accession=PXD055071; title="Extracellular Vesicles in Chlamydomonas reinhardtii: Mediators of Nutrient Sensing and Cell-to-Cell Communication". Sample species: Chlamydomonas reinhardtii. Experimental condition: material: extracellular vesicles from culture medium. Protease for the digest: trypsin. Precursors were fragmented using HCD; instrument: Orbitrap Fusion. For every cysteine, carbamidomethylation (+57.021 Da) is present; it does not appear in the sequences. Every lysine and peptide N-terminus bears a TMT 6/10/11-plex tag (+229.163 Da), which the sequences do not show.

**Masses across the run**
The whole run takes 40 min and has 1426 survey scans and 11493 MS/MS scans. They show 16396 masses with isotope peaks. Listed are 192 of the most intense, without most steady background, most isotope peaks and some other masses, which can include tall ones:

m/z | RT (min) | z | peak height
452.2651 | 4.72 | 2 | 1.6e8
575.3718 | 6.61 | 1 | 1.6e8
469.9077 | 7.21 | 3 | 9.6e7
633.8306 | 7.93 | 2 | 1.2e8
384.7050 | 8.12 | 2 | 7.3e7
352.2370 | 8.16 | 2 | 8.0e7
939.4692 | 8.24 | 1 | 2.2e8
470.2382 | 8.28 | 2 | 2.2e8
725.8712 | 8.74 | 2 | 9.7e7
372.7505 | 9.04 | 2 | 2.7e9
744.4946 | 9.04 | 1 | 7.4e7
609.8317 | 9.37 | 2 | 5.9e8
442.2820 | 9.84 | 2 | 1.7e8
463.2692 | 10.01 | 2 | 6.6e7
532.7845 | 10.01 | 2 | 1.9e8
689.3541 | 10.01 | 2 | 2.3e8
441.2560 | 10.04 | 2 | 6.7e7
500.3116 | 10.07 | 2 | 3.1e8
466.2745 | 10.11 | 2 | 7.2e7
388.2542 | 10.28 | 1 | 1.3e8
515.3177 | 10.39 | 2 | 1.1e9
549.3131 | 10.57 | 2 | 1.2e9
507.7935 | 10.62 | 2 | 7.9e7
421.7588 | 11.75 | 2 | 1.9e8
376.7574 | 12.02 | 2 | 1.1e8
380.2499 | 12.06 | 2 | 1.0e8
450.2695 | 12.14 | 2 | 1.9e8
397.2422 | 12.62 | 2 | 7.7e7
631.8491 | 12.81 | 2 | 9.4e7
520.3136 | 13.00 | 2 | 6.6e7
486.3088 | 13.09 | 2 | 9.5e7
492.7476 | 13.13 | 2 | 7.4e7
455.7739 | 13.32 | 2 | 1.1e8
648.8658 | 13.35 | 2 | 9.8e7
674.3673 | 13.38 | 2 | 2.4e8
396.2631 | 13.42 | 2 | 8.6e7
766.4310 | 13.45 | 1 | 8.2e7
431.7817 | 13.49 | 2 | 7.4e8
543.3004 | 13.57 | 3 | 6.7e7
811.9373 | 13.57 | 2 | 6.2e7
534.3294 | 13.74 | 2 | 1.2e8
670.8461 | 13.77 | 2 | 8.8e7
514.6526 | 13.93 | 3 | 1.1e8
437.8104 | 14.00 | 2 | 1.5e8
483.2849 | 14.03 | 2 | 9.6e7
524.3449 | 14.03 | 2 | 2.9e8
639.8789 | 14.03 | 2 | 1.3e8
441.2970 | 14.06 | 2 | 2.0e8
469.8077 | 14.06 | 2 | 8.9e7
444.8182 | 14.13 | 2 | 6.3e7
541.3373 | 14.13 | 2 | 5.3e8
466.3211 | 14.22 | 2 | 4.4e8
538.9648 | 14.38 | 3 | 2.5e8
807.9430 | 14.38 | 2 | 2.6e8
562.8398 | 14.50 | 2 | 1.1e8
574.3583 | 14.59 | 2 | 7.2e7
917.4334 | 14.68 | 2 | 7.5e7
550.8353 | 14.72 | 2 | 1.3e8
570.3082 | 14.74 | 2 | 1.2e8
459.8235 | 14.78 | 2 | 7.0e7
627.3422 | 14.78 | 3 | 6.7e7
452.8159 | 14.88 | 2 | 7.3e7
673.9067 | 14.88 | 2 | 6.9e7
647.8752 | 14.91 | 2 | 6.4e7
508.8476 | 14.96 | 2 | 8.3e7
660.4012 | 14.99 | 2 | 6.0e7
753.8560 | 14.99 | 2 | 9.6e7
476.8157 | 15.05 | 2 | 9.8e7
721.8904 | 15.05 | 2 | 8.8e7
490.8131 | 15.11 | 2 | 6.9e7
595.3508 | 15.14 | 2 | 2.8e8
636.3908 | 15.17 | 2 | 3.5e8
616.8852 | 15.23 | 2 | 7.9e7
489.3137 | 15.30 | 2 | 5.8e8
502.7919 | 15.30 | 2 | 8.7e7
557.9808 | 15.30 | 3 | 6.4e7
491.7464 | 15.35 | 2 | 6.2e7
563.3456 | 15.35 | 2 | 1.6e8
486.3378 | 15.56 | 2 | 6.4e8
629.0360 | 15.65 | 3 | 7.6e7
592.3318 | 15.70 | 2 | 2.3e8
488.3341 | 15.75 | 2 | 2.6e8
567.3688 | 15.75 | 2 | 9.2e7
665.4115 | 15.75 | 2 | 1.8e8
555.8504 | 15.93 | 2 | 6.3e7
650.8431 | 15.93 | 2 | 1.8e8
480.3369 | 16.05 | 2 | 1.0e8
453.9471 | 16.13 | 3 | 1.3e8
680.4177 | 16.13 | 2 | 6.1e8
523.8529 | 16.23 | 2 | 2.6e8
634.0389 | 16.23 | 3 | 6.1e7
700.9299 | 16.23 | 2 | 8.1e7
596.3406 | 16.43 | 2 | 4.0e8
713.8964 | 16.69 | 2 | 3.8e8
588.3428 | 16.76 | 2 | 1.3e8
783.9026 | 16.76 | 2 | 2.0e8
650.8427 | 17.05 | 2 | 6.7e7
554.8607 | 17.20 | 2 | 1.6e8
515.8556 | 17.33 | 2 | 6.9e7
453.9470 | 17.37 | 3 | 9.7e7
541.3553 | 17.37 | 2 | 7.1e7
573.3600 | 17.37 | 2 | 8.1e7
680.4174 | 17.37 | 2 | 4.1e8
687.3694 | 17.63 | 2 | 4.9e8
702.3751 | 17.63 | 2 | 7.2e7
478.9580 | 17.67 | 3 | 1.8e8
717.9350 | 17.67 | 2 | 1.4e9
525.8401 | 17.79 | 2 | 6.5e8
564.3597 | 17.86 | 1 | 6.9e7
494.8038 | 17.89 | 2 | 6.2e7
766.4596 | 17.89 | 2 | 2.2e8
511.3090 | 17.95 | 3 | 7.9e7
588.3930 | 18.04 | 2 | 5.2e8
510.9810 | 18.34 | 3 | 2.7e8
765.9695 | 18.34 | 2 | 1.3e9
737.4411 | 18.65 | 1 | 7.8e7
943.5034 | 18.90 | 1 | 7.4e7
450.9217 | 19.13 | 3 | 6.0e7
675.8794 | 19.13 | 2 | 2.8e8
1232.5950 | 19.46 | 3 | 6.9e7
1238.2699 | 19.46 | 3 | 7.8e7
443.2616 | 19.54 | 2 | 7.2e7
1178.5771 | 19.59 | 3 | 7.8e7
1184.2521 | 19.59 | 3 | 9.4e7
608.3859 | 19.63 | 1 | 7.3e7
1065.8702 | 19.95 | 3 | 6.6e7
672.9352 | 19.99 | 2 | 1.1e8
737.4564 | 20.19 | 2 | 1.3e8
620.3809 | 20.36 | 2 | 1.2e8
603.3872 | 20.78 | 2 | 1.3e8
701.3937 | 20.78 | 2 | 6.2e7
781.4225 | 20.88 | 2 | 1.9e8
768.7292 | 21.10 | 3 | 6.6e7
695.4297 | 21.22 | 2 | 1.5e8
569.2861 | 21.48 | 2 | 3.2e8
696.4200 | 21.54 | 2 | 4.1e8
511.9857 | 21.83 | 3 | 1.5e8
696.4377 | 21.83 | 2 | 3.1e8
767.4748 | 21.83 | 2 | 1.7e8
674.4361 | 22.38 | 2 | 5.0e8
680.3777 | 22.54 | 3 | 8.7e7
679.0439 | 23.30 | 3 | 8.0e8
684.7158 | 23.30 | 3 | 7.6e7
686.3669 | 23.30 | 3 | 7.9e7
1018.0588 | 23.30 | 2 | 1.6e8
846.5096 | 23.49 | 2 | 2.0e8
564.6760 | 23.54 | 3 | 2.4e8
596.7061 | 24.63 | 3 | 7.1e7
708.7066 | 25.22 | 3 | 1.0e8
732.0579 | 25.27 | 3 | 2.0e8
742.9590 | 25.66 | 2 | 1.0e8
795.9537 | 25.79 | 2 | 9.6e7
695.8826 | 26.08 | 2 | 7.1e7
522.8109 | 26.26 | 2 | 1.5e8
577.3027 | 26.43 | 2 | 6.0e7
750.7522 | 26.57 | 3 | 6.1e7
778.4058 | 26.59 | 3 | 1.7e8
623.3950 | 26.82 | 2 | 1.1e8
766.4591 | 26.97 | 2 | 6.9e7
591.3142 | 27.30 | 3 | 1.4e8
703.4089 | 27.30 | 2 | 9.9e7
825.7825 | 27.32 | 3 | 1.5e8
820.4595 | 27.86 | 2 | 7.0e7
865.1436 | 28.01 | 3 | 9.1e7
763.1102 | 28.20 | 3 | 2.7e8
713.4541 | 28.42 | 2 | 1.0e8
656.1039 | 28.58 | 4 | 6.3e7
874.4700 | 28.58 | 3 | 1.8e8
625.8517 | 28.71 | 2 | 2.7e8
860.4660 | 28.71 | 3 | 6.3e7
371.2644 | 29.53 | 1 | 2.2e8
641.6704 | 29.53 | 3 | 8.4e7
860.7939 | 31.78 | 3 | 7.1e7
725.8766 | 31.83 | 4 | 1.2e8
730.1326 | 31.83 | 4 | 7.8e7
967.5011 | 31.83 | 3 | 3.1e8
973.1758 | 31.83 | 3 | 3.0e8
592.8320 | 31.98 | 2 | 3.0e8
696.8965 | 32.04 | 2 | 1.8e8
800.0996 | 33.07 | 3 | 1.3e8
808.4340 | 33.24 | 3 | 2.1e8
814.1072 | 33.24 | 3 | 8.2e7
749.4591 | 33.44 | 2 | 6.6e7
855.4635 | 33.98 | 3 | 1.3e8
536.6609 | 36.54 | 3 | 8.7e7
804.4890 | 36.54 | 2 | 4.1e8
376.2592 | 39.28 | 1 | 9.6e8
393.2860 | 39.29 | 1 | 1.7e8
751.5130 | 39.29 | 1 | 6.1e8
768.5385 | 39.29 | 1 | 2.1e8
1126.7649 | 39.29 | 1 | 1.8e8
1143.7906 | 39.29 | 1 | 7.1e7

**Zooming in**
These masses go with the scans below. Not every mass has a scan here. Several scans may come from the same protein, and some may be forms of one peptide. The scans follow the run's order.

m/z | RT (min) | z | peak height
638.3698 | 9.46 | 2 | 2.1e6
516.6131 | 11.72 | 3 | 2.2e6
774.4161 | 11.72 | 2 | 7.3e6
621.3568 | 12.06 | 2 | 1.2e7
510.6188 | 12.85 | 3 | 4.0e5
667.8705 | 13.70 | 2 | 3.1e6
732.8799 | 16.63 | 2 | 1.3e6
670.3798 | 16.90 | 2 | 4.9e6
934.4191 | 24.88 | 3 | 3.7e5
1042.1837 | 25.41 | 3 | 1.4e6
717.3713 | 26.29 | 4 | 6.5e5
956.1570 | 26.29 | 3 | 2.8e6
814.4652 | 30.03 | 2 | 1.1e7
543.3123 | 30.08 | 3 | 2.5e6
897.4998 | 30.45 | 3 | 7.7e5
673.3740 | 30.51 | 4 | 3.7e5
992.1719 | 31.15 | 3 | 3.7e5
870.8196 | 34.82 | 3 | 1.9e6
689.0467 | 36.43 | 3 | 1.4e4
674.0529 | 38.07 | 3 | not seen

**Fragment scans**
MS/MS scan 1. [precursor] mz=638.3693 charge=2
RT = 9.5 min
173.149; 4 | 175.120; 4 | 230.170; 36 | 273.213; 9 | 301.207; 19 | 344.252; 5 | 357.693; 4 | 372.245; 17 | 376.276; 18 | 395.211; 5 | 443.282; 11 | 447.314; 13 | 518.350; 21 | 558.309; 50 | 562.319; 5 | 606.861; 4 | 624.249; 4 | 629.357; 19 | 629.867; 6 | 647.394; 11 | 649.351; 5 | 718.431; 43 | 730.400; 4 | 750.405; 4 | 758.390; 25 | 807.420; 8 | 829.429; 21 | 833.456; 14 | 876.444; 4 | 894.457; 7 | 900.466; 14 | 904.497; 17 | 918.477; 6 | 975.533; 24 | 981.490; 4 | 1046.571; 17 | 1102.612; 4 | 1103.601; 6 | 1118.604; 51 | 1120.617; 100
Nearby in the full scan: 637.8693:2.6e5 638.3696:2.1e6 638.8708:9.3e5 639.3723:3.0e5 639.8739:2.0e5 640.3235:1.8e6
Peak annotations: 376.28: y1 +K | 447.31: y2 +A | 518.35: y3 +A | 647.39: y4 +E | 718.43: y5 +A | 833.46: y6 +D | 904.50: y7 +A | 975.53: y8 +A | 301.21: b1 +A | 372.25: b2 +A | 443.28: b3 +A | 558.31: b4 +D | 758.39: b6 +AE | 829.43: b7 +A | 900.47: b8 +A | 273.21: a1 | 344.25: a2 | 230.17: intact tag
ID: AAADAEAAK - 0.99
Source protein: AAA+ ATPase domain-containing protein (CHLRE_17g747247v5, A0A2K3CS49)

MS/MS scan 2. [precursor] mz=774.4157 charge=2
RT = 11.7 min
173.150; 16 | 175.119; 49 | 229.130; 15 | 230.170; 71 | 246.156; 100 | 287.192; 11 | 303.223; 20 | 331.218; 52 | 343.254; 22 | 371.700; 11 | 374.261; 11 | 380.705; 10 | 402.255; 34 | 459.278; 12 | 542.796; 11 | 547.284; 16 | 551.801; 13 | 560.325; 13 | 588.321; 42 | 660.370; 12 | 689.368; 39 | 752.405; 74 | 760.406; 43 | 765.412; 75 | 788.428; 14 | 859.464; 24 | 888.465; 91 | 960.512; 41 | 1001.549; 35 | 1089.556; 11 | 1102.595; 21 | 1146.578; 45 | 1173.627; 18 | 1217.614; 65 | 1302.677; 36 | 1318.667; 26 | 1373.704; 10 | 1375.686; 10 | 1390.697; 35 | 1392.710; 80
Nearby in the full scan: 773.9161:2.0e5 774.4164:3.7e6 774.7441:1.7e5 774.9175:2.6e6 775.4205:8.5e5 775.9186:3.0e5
Peak annotations: 175.12: y1 +R | 246.16: y2 +A | 547.28: y5 +TAE | 660.37: y6 +I | 788.43: y7 +Q | 859.46: y8 +A | 960.51: y9 +T | 1089.56: y10 +E | 1146.58: y11 +G | 1217.61: y12 +A | 331.22: b1 +T | 402.26: b2 +A | 459.28: b3 +G | 588.32: b4 +E | 689.37: b5 +T | 760.41: b6 +A | 888.47: b7 +Q | 1001.55: b8 +I | 1102.60: b9 +T | 1173.63: b10 +A | 1302.68: b11 +E | 1373.70: b12 +A | 229.13: y2-17 | 303.22: a1 | 374.26: a2 | 560.33: a4 | 765.41: p-18^2 | 230.17: intact tag
ID: TAGETAQITAEAR - 0.99
Source protein: AAA+ ATPase domain-containing protein (CHLRE_17g747247v5, A0A2K3CS49)

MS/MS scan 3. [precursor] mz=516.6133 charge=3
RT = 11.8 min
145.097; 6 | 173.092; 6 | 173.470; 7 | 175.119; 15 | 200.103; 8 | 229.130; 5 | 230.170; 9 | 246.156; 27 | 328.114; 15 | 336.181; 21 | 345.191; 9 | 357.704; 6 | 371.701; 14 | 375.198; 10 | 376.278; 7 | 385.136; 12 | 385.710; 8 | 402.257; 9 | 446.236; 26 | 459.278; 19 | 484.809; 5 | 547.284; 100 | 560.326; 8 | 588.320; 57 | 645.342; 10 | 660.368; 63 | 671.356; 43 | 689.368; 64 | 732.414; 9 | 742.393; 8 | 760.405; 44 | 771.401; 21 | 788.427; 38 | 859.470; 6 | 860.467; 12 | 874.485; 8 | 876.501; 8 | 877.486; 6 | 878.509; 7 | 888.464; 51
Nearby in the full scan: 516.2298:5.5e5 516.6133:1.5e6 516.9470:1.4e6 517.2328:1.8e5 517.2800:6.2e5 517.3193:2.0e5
The same neutral mass as scan 2, at another charge and at about the same time. The peaks in common include scan 2's b6, b7, y1, y2, y5, y6, y7 and y8.
Peak annotations: 175.12: y1 +R | 246.16: y2 +A | 375.20: y3 +E | 446.24: y4 +A | 547.28: y5 +T | 660.37: y6 +I | 788.43: y7 +Q | 859.47: y8 +A | 402.26: b2 +TA | 459.28: b3 +G | 588.32: b4 +E | 689.37: b5 +T | 760.41: b6 +A | 888.46: b7 +Q | 229.13: y2-17 | 771.40: y7-17 | 385.71: y7-18^2 | 671.36: b5-18 | 742.39: b6-18 | 560.33: a4 | 732.41: a6 | 860.47: a7 | 145.10: int. TA-28 | 173.09: int. TA | 200.10: int. AQ | 230.17: intact tag
ID: TAGETAQITAEAR - 0.99
Source protein: AAA+ ATPase domain-containing protein (CHLRE_17g747247v5, A0A2K3CS49)

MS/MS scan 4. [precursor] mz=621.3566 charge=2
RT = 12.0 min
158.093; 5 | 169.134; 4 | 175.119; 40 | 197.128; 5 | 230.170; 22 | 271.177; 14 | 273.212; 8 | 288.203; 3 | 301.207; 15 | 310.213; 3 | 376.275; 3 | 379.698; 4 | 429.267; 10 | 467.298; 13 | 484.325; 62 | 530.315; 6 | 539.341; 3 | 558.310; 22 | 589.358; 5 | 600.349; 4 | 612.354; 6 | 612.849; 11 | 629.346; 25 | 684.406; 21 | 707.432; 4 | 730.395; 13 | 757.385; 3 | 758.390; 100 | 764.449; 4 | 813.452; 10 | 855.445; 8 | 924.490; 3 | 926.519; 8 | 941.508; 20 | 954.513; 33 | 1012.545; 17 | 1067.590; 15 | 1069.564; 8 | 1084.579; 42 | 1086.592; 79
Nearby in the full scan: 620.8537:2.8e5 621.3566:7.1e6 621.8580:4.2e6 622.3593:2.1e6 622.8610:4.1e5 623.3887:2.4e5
Peak annotations: 175.12: y1 +R | 288.20: y2 +L | 484.33: y4 +PV | 684.41: y6 +AE | 813.45: y7 +E | 941.51: y8 +Q | 301.21: b1 +A | 429.27: b2 +Q | 558.31: b3 +E | 629.35: b4 +A | 758.39: b5 +E | 855.45: b6 +P | 954.51: b7 +V | 1067.59: b8 +L | 158.09: y1-17 | 271.18: y2-17 | 467.30: y4-17 | 273.21: a1 | 530.32: a3 | 730.40: a5 | 926.52: a7 | 612.35: p-18^2 | 612.85: p-17^2 | 169.13: int. PV-28 | 197.13: int. PV | 310.21: int. PVL | 230.17: intact tag
ID: AQEAEPVLR - 0.99
Source protein: AAA+ ATPase domain-containing protein (CHLRE_17g747247v5, A0A2K3CS49)

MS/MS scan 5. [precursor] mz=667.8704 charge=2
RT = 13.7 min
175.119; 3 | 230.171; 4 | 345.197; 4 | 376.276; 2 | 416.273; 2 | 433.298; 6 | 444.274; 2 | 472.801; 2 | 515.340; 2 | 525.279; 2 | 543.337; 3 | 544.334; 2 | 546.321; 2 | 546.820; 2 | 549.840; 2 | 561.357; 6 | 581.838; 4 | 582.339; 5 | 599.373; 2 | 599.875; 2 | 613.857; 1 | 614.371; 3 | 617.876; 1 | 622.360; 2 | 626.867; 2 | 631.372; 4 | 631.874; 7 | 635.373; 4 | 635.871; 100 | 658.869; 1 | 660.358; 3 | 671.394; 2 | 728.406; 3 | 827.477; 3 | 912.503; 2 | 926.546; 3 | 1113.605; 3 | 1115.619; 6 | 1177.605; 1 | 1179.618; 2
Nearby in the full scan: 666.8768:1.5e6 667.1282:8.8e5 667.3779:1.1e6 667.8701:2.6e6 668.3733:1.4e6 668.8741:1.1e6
Peak annotations: 175.12: y1 +R | 345.20: b1 +D | 543.34: b3 +VV | 614.37: b4 +A | 671.39: b5 +G | 728.41: y8-64 | 827.48: y9-64 | 926.55: y10-64 | 912.50: b8-64 | 416.27: a2 | 515.34: a3 | 635.87: p-64^2 | 658.87: p-18^2 | 230.17: intact tag
ID: DVVAGM(+15.99)SALAR - 0.75; else other - 0.25
Source protein: AAA+ ATPase domain-containing protein (CHLRE_17g747247v5, A0A2K3CS49), if the peptide is right

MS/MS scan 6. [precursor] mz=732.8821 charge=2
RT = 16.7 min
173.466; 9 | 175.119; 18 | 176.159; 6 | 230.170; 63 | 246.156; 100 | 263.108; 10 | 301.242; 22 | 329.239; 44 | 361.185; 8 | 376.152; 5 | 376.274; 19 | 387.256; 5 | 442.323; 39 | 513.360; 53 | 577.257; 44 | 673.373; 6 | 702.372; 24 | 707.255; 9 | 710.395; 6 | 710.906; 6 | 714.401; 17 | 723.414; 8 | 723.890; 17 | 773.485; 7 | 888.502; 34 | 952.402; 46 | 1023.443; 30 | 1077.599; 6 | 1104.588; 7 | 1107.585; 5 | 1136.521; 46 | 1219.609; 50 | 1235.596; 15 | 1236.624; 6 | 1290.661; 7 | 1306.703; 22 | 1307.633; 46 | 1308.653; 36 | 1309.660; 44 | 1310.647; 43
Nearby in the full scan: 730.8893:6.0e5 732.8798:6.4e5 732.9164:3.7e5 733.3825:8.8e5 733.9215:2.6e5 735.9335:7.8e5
Peak annotations: 175.12: y1 +R | 246.16: y2 +A | 361.19: y3 +D | 577.26: y5 +SE | 952.40: y8 +PYD | 1023.44: y9 +A | 1136.52: y10 +L | 329.24: b1 +V | 442.32: b2 +L | 513.36: b3 +A | 773.49: b5 +PY | 888.50: b6 +D | 1104.59: b8 +SE | 1219.61: b9 +D | 301.24: a1 | 376.15: int. PYD | 707.26: int. PYDSED | 230.17: intact tag
ID: VLAPYDSEDAR - 0.99
Source protein: Pyruvate dehydrogenase E1 component subunit beta (CHLRE_16g677026v5, A8JBC6)

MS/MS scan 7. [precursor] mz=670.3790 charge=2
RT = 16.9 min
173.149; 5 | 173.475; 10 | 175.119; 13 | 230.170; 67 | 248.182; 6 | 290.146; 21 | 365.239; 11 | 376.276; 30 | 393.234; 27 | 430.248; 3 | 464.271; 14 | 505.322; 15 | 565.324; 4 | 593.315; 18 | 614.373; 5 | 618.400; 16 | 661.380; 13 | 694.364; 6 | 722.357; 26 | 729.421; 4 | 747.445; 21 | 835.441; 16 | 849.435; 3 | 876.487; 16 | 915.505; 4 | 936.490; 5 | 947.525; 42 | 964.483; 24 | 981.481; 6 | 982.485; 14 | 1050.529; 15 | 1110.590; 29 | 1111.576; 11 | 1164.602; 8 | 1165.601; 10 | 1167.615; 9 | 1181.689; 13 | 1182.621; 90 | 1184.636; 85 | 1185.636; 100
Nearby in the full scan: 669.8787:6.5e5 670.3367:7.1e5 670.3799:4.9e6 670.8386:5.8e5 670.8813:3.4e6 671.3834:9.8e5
Peak annotations: 376.28: y1 +K | 505.32: y2 +E | 618.40: y3 +L | 747.45: y4 +E | 876.49: y5 +E | 947.53: y6 +A | 393.23: b1 +Y | 464.27: b2 +A | 593.32: b3 +E | 722.36: b4 +E | 835.44: b5 +L | 964.48: b6 +E | 365.24: a1 | 565.32: a3 | 694.36: a4 | 936.49: a6 | 661.38: p-18^2 | 230.17: intact tag
ID: YAEELEK - 0.99
Source protein: protein-serine/threonine phosphatase (CHLRE_09g410600v5, A8J4N7)

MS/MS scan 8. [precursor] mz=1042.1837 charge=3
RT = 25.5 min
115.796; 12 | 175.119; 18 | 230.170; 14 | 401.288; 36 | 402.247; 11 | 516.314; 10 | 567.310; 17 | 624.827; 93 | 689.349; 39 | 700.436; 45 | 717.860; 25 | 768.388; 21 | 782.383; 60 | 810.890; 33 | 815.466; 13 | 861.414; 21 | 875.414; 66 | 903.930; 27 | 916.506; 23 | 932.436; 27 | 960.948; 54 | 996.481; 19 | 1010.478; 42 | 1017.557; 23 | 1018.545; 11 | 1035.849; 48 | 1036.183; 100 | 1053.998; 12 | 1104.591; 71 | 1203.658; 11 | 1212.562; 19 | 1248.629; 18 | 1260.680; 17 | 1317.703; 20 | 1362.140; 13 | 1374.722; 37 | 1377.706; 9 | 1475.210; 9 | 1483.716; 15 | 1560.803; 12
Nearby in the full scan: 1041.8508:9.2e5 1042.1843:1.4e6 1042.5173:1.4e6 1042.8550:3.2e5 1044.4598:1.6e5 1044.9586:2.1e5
Peak annotations: 175.12: y1 +R | 401.29: y3 +LL | 516.31: y4 +D | 700.44: y6 +AL | 815.47: y7 +D | 916.51: y8 +T | 1017.56: y9 +T | 1104.59: y10 +S | 1203.66: y11 +V | 1260.68: y12 +G | 1317.70: y13 +G | 1374.72: y14 +G | 1560.80: y16 +GE | 567.31: b6^2 | 624.83: b7^2 +D | 1377.71: b8 +E | 689.35: b8^2 | 717.86: b9^2 +G | 782.38: b10^2 +E | 810.89: b11^2 +G | 875.41: b12^2 +E | 903.93: b13^2 +G | 932.44: b14^2 +G | 960.95: b15^2 +G | 1010.48: b16^2 +V | 1054.00: b17^2 +S | 1212.56: b20^2 +TTD | 1362.14: b23^2 +ALD | 1475.21: b25^2 +LL | 1035.85: p-18^3 | 1036.18: p-17^3 | 230.17: intact tag
ID: SKESNEDEGEGEGGGVSTTDALDLLR with an M+1 precursor - 0.99
Source protein: protein-serine/threonine phosphatase (CHLRE_09g410600v5, A8J4N7)

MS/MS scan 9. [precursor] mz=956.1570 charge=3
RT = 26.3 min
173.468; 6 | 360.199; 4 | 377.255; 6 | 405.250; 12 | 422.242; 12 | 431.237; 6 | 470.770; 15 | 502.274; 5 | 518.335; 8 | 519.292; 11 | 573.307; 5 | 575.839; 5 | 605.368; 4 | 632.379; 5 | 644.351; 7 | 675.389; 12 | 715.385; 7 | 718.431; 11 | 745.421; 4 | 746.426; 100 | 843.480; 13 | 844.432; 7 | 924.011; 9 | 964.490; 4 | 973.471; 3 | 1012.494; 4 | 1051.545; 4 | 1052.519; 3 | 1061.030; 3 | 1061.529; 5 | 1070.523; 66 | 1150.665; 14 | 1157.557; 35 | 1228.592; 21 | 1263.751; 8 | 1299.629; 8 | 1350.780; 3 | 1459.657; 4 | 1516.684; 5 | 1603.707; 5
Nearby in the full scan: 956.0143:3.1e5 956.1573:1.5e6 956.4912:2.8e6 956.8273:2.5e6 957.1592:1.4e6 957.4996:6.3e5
Peak annotations: 360.20: y3 +GQR | 431.24: y4 +A | 502.27: y5 +A | 573.31: y6 +A | 644.35: y7 +A | 715.39: y8 +A | 844.43: y9 +E | 973.47: y10 +E | 1070.52: y11 +P | 1157.56: y12 +S | 1228.59: y13 +A | 1299.63: y14 +A | 1459.66: y15 +C | 1516.68: y16 +G | 1603.71: y17 +S | 1012.49: y21^2 | 1061.03: y22^2 +P | 675.39: b5 | 746.43: b6 +A | 843.48: b7 +P | 1150.67: b10 +PPI | 1263.75: b11 +L | 1350.78: b12 +S | 1052.52: y11-18 | 718.43: a6 | 405.25: int. PPPI | 518.34: int. PPPIL | 605.37: int. PPPILS | 1061.53: y22^2 M+1
ID: LSTSGAPPPILSGCAASPEEAAAAAGQR - 0.99
Source protein: AAA+ ATPase domain-containing protein (CHLRE_17g747247v5, A0A2K3CS49)

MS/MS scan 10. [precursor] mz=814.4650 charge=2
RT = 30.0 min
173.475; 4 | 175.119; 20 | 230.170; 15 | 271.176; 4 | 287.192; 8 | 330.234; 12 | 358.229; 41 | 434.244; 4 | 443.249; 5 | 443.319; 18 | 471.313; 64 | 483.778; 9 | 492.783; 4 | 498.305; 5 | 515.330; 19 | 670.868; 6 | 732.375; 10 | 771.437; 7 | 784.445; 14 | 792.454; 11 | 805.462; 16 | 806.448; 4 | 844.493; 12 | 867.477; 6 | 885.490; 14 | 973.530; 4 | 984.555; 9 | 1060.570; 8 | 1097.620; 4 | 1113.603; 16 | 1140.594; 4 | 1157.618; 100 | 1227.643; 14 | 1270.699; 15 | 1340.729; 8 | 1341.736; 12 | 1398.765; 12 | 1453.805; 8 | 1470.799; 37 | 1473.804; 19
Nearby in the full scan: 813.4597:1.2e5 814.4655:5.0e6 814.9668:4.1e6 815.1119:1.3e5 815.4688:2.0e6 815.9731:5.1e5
Peak annotations: 175.12: y1 +R | 515.33: y4 +NLL | 844.49: y7 +TVE | 973.53: y8 +E | 1060.57: y9 +S | 1157.62: y10 +P | 1270.70: y11 +L | 1341.74: y12 +A | 287.19: b1 +G | 358.23: b2 +A | 471.31: b3 +L | 784.45: b6 +PSE | 885.49: b7 +T | 984.56: b8 +V | 1113.60: b9 +E | 1227.64: b10 +N | 1340.73: b11 +L | 1453.81: b12 +L | 271.18: y2-17 | 498.31: y4-17 | 1140.59: y10-17 | 867.48: b7-18 | 330.23: a2 | 443.32: a3 | 805.46: p-18^2 | 230.17: intact tag
ID: GALPSETVENLLR - 0.99
Source protein: 30S ribosomal protein S16, chloroplastic (CHLRE_12g494450v5, A8JDN8)

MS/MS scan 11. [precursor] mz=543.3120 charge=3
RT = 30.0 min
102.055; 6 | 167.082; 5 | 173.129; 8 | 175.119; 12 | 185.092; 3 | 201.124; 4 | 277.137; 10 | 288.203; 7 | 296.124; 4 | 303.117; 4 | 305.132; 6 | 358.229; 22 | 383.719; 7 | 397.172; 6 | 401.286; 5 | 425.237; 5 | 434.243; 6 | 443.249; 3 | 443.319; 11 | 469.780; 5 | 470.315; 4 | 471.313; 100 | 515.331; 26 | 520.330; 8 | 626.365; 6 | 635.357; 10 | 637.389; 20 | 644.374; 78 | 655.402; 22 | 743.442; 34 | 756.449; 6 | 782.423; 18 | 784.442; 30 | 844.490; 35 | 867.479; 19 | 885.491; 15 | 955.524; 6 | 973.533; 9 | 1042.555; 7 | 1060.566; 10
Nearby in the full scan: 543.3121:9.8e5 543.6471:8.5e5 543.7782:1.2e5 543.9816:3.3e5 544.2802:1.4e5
The same neutral mass as scan 10, at another charge and at about the same time. Recurring here: scan 10's b3, b6, b7, y1, y4, y7, y8 and y9.
Peak annotations: 175.12: y1 +R | 288.20: y2 +L | 401.29: y3 +L | 515.33: y4 +N | 644.37: y5 +E | 743.44: y6 +V | 844.49: y7 +T | 973.53: y8 +E | 1060.57: y9 +S | 358.23: b2 +GA | 471.31: b3 +L | 655.40: b5 +PS | 784.44: b6 +E | 885.49: b7 +T | 626.37: y5-18 | 955.52: y8-18 | 1042.56: y9-18 | 637.39: b5-18 | 867.48: b7-18 | 443.32: a3 | 756.45: a6 | 167.08: int. PS-18 | 173.13: int. TV-28 | 185.09: int. PS | 201.12: int. TV | 102.06: Imm-E
ID: GALPSETVENLLR - 0.99
Source protein: 30S ribosomal protein S16, chloroplastic (CHLRE_12g494450v5, A8JDN8)

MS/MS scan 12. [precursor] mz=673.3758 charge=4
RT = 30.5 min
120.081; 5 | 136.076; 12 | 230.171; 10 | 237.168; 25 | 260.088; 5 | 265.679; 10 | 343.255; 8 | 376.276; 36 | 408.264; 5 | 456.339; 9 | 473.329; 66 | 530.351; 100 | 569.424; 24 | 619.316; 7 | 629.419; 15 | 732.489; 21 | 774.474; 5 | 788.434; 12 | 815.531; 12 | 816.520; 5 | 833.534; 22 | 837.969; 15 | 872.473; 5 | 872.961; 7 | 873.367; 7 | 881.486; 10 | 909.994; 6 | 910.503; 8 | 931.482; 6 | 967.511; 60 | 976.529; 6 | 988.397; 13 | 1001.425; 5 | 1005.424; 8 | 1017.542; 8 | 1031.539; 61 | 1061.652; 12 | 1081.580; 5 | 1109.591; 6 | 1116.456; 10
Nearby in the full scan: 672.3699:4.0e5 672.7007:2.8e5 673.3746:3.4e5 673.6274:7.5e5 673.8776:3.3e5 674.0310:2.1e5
Peak annotations: 376.28: y1 +K | 473.33: y2 +P | 237.17: y2^2 | 530.35: y3 +G | 265.68: y3^2 | 629.42: y4 +V | 343.26: b1 +L | 456.34: b2 +L | 569.42: b3 +L | 732.49: b4 +Y | 833.53: b5 +T | 1061.65: b7 +LN(+0.98) | 788.43: b12^2 | 837.97: b13^2 +V | 881.49: b14^2 +S | 909.99: b15^2 +G | 967.51: b16^2 +D | 1031.54: b17^2 +Q | 1109.59: b19^2 +VG | 815.53: b5-18 | 872.47: b14-18^2 | 260.09: int. SGD | 136.08: Imm-Y | 230.17: intact tag | 910.50: b15^2 M+1
ID: LLLYTLN(+0.98)GGRDEVSGDQVGPK - 0.95
Source protein: formate C-acetyltransferase (pfl, Q1RS83)

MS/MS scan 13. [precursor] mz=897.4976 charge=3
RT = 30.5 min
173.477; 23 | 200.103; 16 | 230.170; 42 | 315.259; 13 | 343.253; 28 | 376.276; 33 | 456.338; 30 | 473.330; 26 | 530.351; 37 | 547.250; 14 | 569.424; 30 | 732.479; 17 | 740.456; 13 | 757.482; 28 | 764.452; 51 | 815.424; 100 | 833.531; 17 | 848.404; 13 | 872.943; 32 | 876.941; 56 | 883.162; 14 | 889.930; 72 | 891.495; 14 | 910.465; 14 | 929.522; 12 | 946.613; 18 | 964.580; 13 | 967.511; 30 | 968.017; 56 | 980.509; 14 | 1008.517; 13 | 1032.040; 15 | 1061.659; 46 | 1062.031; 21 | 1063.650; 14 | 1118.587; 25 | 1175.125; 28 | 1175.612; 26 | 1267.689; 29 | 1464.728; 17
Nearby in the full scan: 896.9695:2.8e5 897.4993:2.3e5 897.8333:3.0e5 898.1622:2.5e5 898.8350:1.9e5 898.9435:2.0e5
The same neutral mass as scan 12, in a different charge state and at about the same time. Shared peaks include scan 12's b3, b4, b5, b7, b16^2, y1, y2 and y3.
Peak annotations: 376.28: y1 +K | 473.33: y2 +P | 530.35: y3 +G | 757.48: y5 +QV | 929.52: y7 +GD | 815.42: y14^2 | 872.94: y15^2 +N(+0.98) | 343.25: b1 +L | 456.34: b2 +L | 569.42: b3 +L | 732.48: b4 +Y | 833.53: b5 +T | 946.61: b6 +L | 1061.66: b7 +N(+0.98) | 967.51: b16^2 | 740.46: y5-17 | 315.26: a1 | 891.50: p-18^3 | 230.17: intact tag | 968.02: b16^2 M+1
ID: LLLYTLN(+0.98)GGRDEVSGDQVGPK - 0.99
Source protein: formate C-acetyltransferase (pfl, Q1RS83)

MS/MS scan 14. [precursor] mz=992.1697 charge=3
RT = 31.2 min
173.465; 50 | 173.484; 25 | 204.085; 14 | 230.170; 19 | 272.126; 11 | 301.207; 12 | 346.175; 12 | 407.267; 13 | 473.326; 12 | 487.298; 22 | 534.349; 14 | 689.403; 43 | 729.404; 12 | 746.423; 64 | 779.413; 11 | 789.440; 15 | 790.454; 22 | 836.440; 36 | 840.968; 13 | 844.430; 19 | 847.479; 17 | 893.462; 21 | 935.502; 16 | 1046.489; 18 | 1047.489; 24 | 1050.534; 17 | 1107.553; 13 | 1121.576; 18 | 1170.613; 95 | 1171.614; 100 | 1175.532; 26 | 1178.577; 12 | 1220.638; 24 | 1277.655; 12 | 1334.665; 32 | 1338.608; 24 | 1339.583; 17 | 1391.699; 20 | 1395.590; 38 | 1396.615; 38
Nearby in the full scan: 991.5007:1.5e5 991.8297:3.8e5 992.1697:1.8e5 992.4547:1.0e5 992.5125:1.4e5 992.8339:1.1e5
Peak annotations: 487.30: y4 | 1170.61: y11 | 729.40: b4 | 844.43: b5 +D | 1046.49: b7 +SD | 1175.53: b8 +E | 1338.61: b9 +Y | 407.27: int. PPIV | 230.17: intact tag | 1047.49: b7 M+1 | 1171.61: y11 M+1
ID: LQEEDSDEYGPPIVPETAVADAIQR with an M+3 precursor - 0.90
Source protein: Dynamin-type G domain-containing protein (CHLRE_12g529450v5, A0A2K3D4Q0)

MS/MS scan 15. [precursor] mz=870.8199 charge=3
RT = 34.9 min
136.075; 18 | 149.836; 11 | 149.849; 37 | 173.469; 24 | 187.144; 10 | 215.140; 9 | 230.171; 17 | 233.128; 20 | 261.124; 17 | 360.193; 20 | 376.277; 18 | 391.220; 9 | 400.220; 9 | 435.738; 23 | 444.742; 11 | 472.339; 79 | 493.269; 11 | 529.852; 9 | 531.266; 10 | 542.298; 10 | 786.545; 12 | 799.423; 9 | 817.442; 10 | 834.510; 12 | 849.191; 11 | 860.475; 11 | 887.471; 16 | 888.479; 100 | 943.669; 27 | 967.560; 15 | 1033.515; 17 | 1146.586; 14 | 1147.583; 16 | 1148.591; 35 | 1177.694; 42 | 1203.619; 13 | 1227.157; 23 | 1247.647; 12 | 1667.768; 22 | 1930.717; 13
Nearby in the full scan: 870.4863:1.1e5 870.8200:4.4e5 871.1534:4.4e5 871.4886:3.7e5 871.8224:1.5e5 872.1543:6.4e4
Peak annotations: 376.28: y1 +K | 943.67: y4 +PLK | 472.34: y4^2 | 529.85: y5^2 +D | 531.27: b3 +DGE | 1033.52: b7 | 1146.59: b8 +L | 1203.62: b9 +G | 1667.77: b12 +WYD | 136.08: Imm-Y | 230.17: intact tag | 1147.58: b8 M+1
ID: DGEPLEYLGWYDPLKK - 0.90
Source protein: 30S ribosomal protein S16, chloroplastic (CHLRE_12g494450v5, A8JDN8)

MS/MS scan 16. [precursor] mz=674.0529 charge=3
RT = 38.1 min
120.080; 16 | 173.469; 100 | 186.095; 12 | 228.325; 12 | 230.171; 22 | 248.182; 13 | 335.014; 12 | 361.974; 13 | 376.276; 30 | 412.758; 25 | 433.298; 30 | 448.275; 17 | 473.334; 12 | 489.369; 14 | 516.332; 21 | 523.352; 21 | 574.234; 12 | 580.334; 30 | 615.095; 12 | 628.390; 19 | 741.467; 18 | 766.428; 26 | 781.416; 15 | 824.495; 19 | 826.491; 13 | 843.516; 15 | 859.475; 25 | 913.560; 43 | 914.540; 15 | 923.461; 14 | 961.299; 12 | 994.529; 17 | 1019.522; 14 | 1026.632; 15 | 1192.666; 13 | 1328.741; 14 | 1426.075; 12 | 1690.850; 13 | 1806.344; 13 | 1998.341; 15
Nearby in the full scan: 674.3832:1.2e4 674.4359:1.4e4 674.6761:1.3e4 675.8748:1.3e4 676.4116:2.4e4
Peak annotations: 376.28: y1 +K | 433.30: y2 +G | 580.33: y3 +M(+15.99) | 923.46: y6 +DDI | 628.39: b4 | 741.47: b5 +L | 913.56: b7 +TA | 1026.63: b8 +L | 516.33: y3-64 | 859.48: y6-64 | 781.42: y13-17^2 | 824.50: b6-18 | 230.17: intact tag
ID: LVGELTALADDIM(+15.99)GK - 0.99
Source protein: AAA+ ATPase domain-containing protein (CHLRE_17g747247v5, A0A2K3CS49)

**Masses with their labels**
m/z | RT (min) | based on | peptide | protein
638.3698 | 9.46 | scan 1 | AAADAEAAK | AAA+ ATPase domain-containing protein (A0A2K3CS49)
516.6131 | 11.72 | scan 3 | TAGETAQITAEAR | AAA+ ATPase domain-containing protein (A0A2K3CS49)
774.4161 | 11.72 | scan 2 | TAGETAQITAEAR | AAA+ ATPase domain-containing protein (A0A2K3CS49)
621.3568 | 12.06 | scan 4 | AQEAEPVLR | AAA+ ATPase domain-containing protein (A0A2K3CS49)
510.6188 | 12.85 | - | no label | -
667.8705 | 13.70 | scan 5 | DVVAGM(+15.99)SALAR (uncertain) | AAA+ ATPase domain-containing protein (A0A2K3CS49), if the peptide is right
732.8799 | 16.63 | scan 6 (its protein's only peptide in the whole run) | VLAPYDSEDAR | Pyruvate dehydrogenase E1 component subunit beta (A8JBC6) (rests on one peptide)
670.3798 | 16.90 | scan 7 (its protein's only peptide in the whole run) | YAEELEK | protein-serine/threonine phosphatase (A8J4N7) (rests on one peptide)
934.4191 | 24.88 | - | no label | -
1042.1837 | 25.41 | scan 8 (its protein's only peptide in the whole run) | SKESNEDEGEGEGGGVSTTDALDLLR with an M+1 precursor | protein-serine/threonine phosphatase (A8J4N7) (rests on one peptide)
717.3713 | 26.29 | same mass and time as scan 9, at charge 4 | LSTSGAPPPILSGCAASPEEAAAAAGQR | AAA+ ATPase domain-containing protein (A0A2K3CS49)
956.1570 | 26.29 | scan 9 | LSTSGAPPPILSGCAASPEEAAAAAGQR | AAA+ ATPase domain-containing protein (A0A2K3CS49)
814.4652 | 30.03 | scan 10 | GALPSETVENLLR | 30S ribosomal protein S16, chloroplastic (A8JDN8)
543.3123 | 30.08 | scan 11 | GALPSETVENLLR | 30S ribosomal protein S16, chloroplastic (A8JDN8)
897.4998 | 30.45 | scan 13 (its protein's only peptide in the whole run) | LLLYTLN(+0.98)GGRDEVSGDQVGPK | pfl (rests on one peptide)
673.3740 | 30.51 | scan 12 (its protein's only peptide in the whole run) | LLLYTLN(+0.98)GGRDEVSGDQVGPK | pfl (rests on one peptide)
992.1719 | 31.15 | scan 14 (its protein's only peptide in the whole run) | LQEEDSDEYGPPIVPETAVADAIQR with an M+3 precursor | Dynamin-type G domain-containing protein (A0A2K3D4Q0) (rests on one peptide)
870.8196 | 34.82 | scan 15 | DGEPLEYLGWYDPLKK | 30S ribosomal protein S16, chloroplastic (A8JDN8)
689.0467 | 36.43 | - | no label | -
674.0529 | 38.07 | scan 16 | LVGELTALADDIM(+15.99)GK | AAA+ ATPase domain-containing protein (A0A2K3CS49)

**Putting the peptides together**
- Scans 1, 2, 3, 4, 9 and 16: 5 peptides of AAA+ ATPase domain-containing protein (CHLRE_17g747247v5, A0A2K3CS49). These scans cover residues 126-134, 330-344, 993-1020, 1473-1485 and 1557-1565 of its 1846 residues. Scan 5 may belong here too.
- Scans 7 and 8: 2 peptides of protein-serine/threonine phosphatase (CHLRE_09g410600v5, A8J4N7). These scans cover residues 109-115 and 118-143 of its 361 residues.
- Scans 10, 11 and 15: 2 peptides of 30S ribosomal protein S16, chloroplastic (CHLRE_12g494450v5, A8JDN8). These scans cover residues 64-79 and 95-107 of its 128 residues.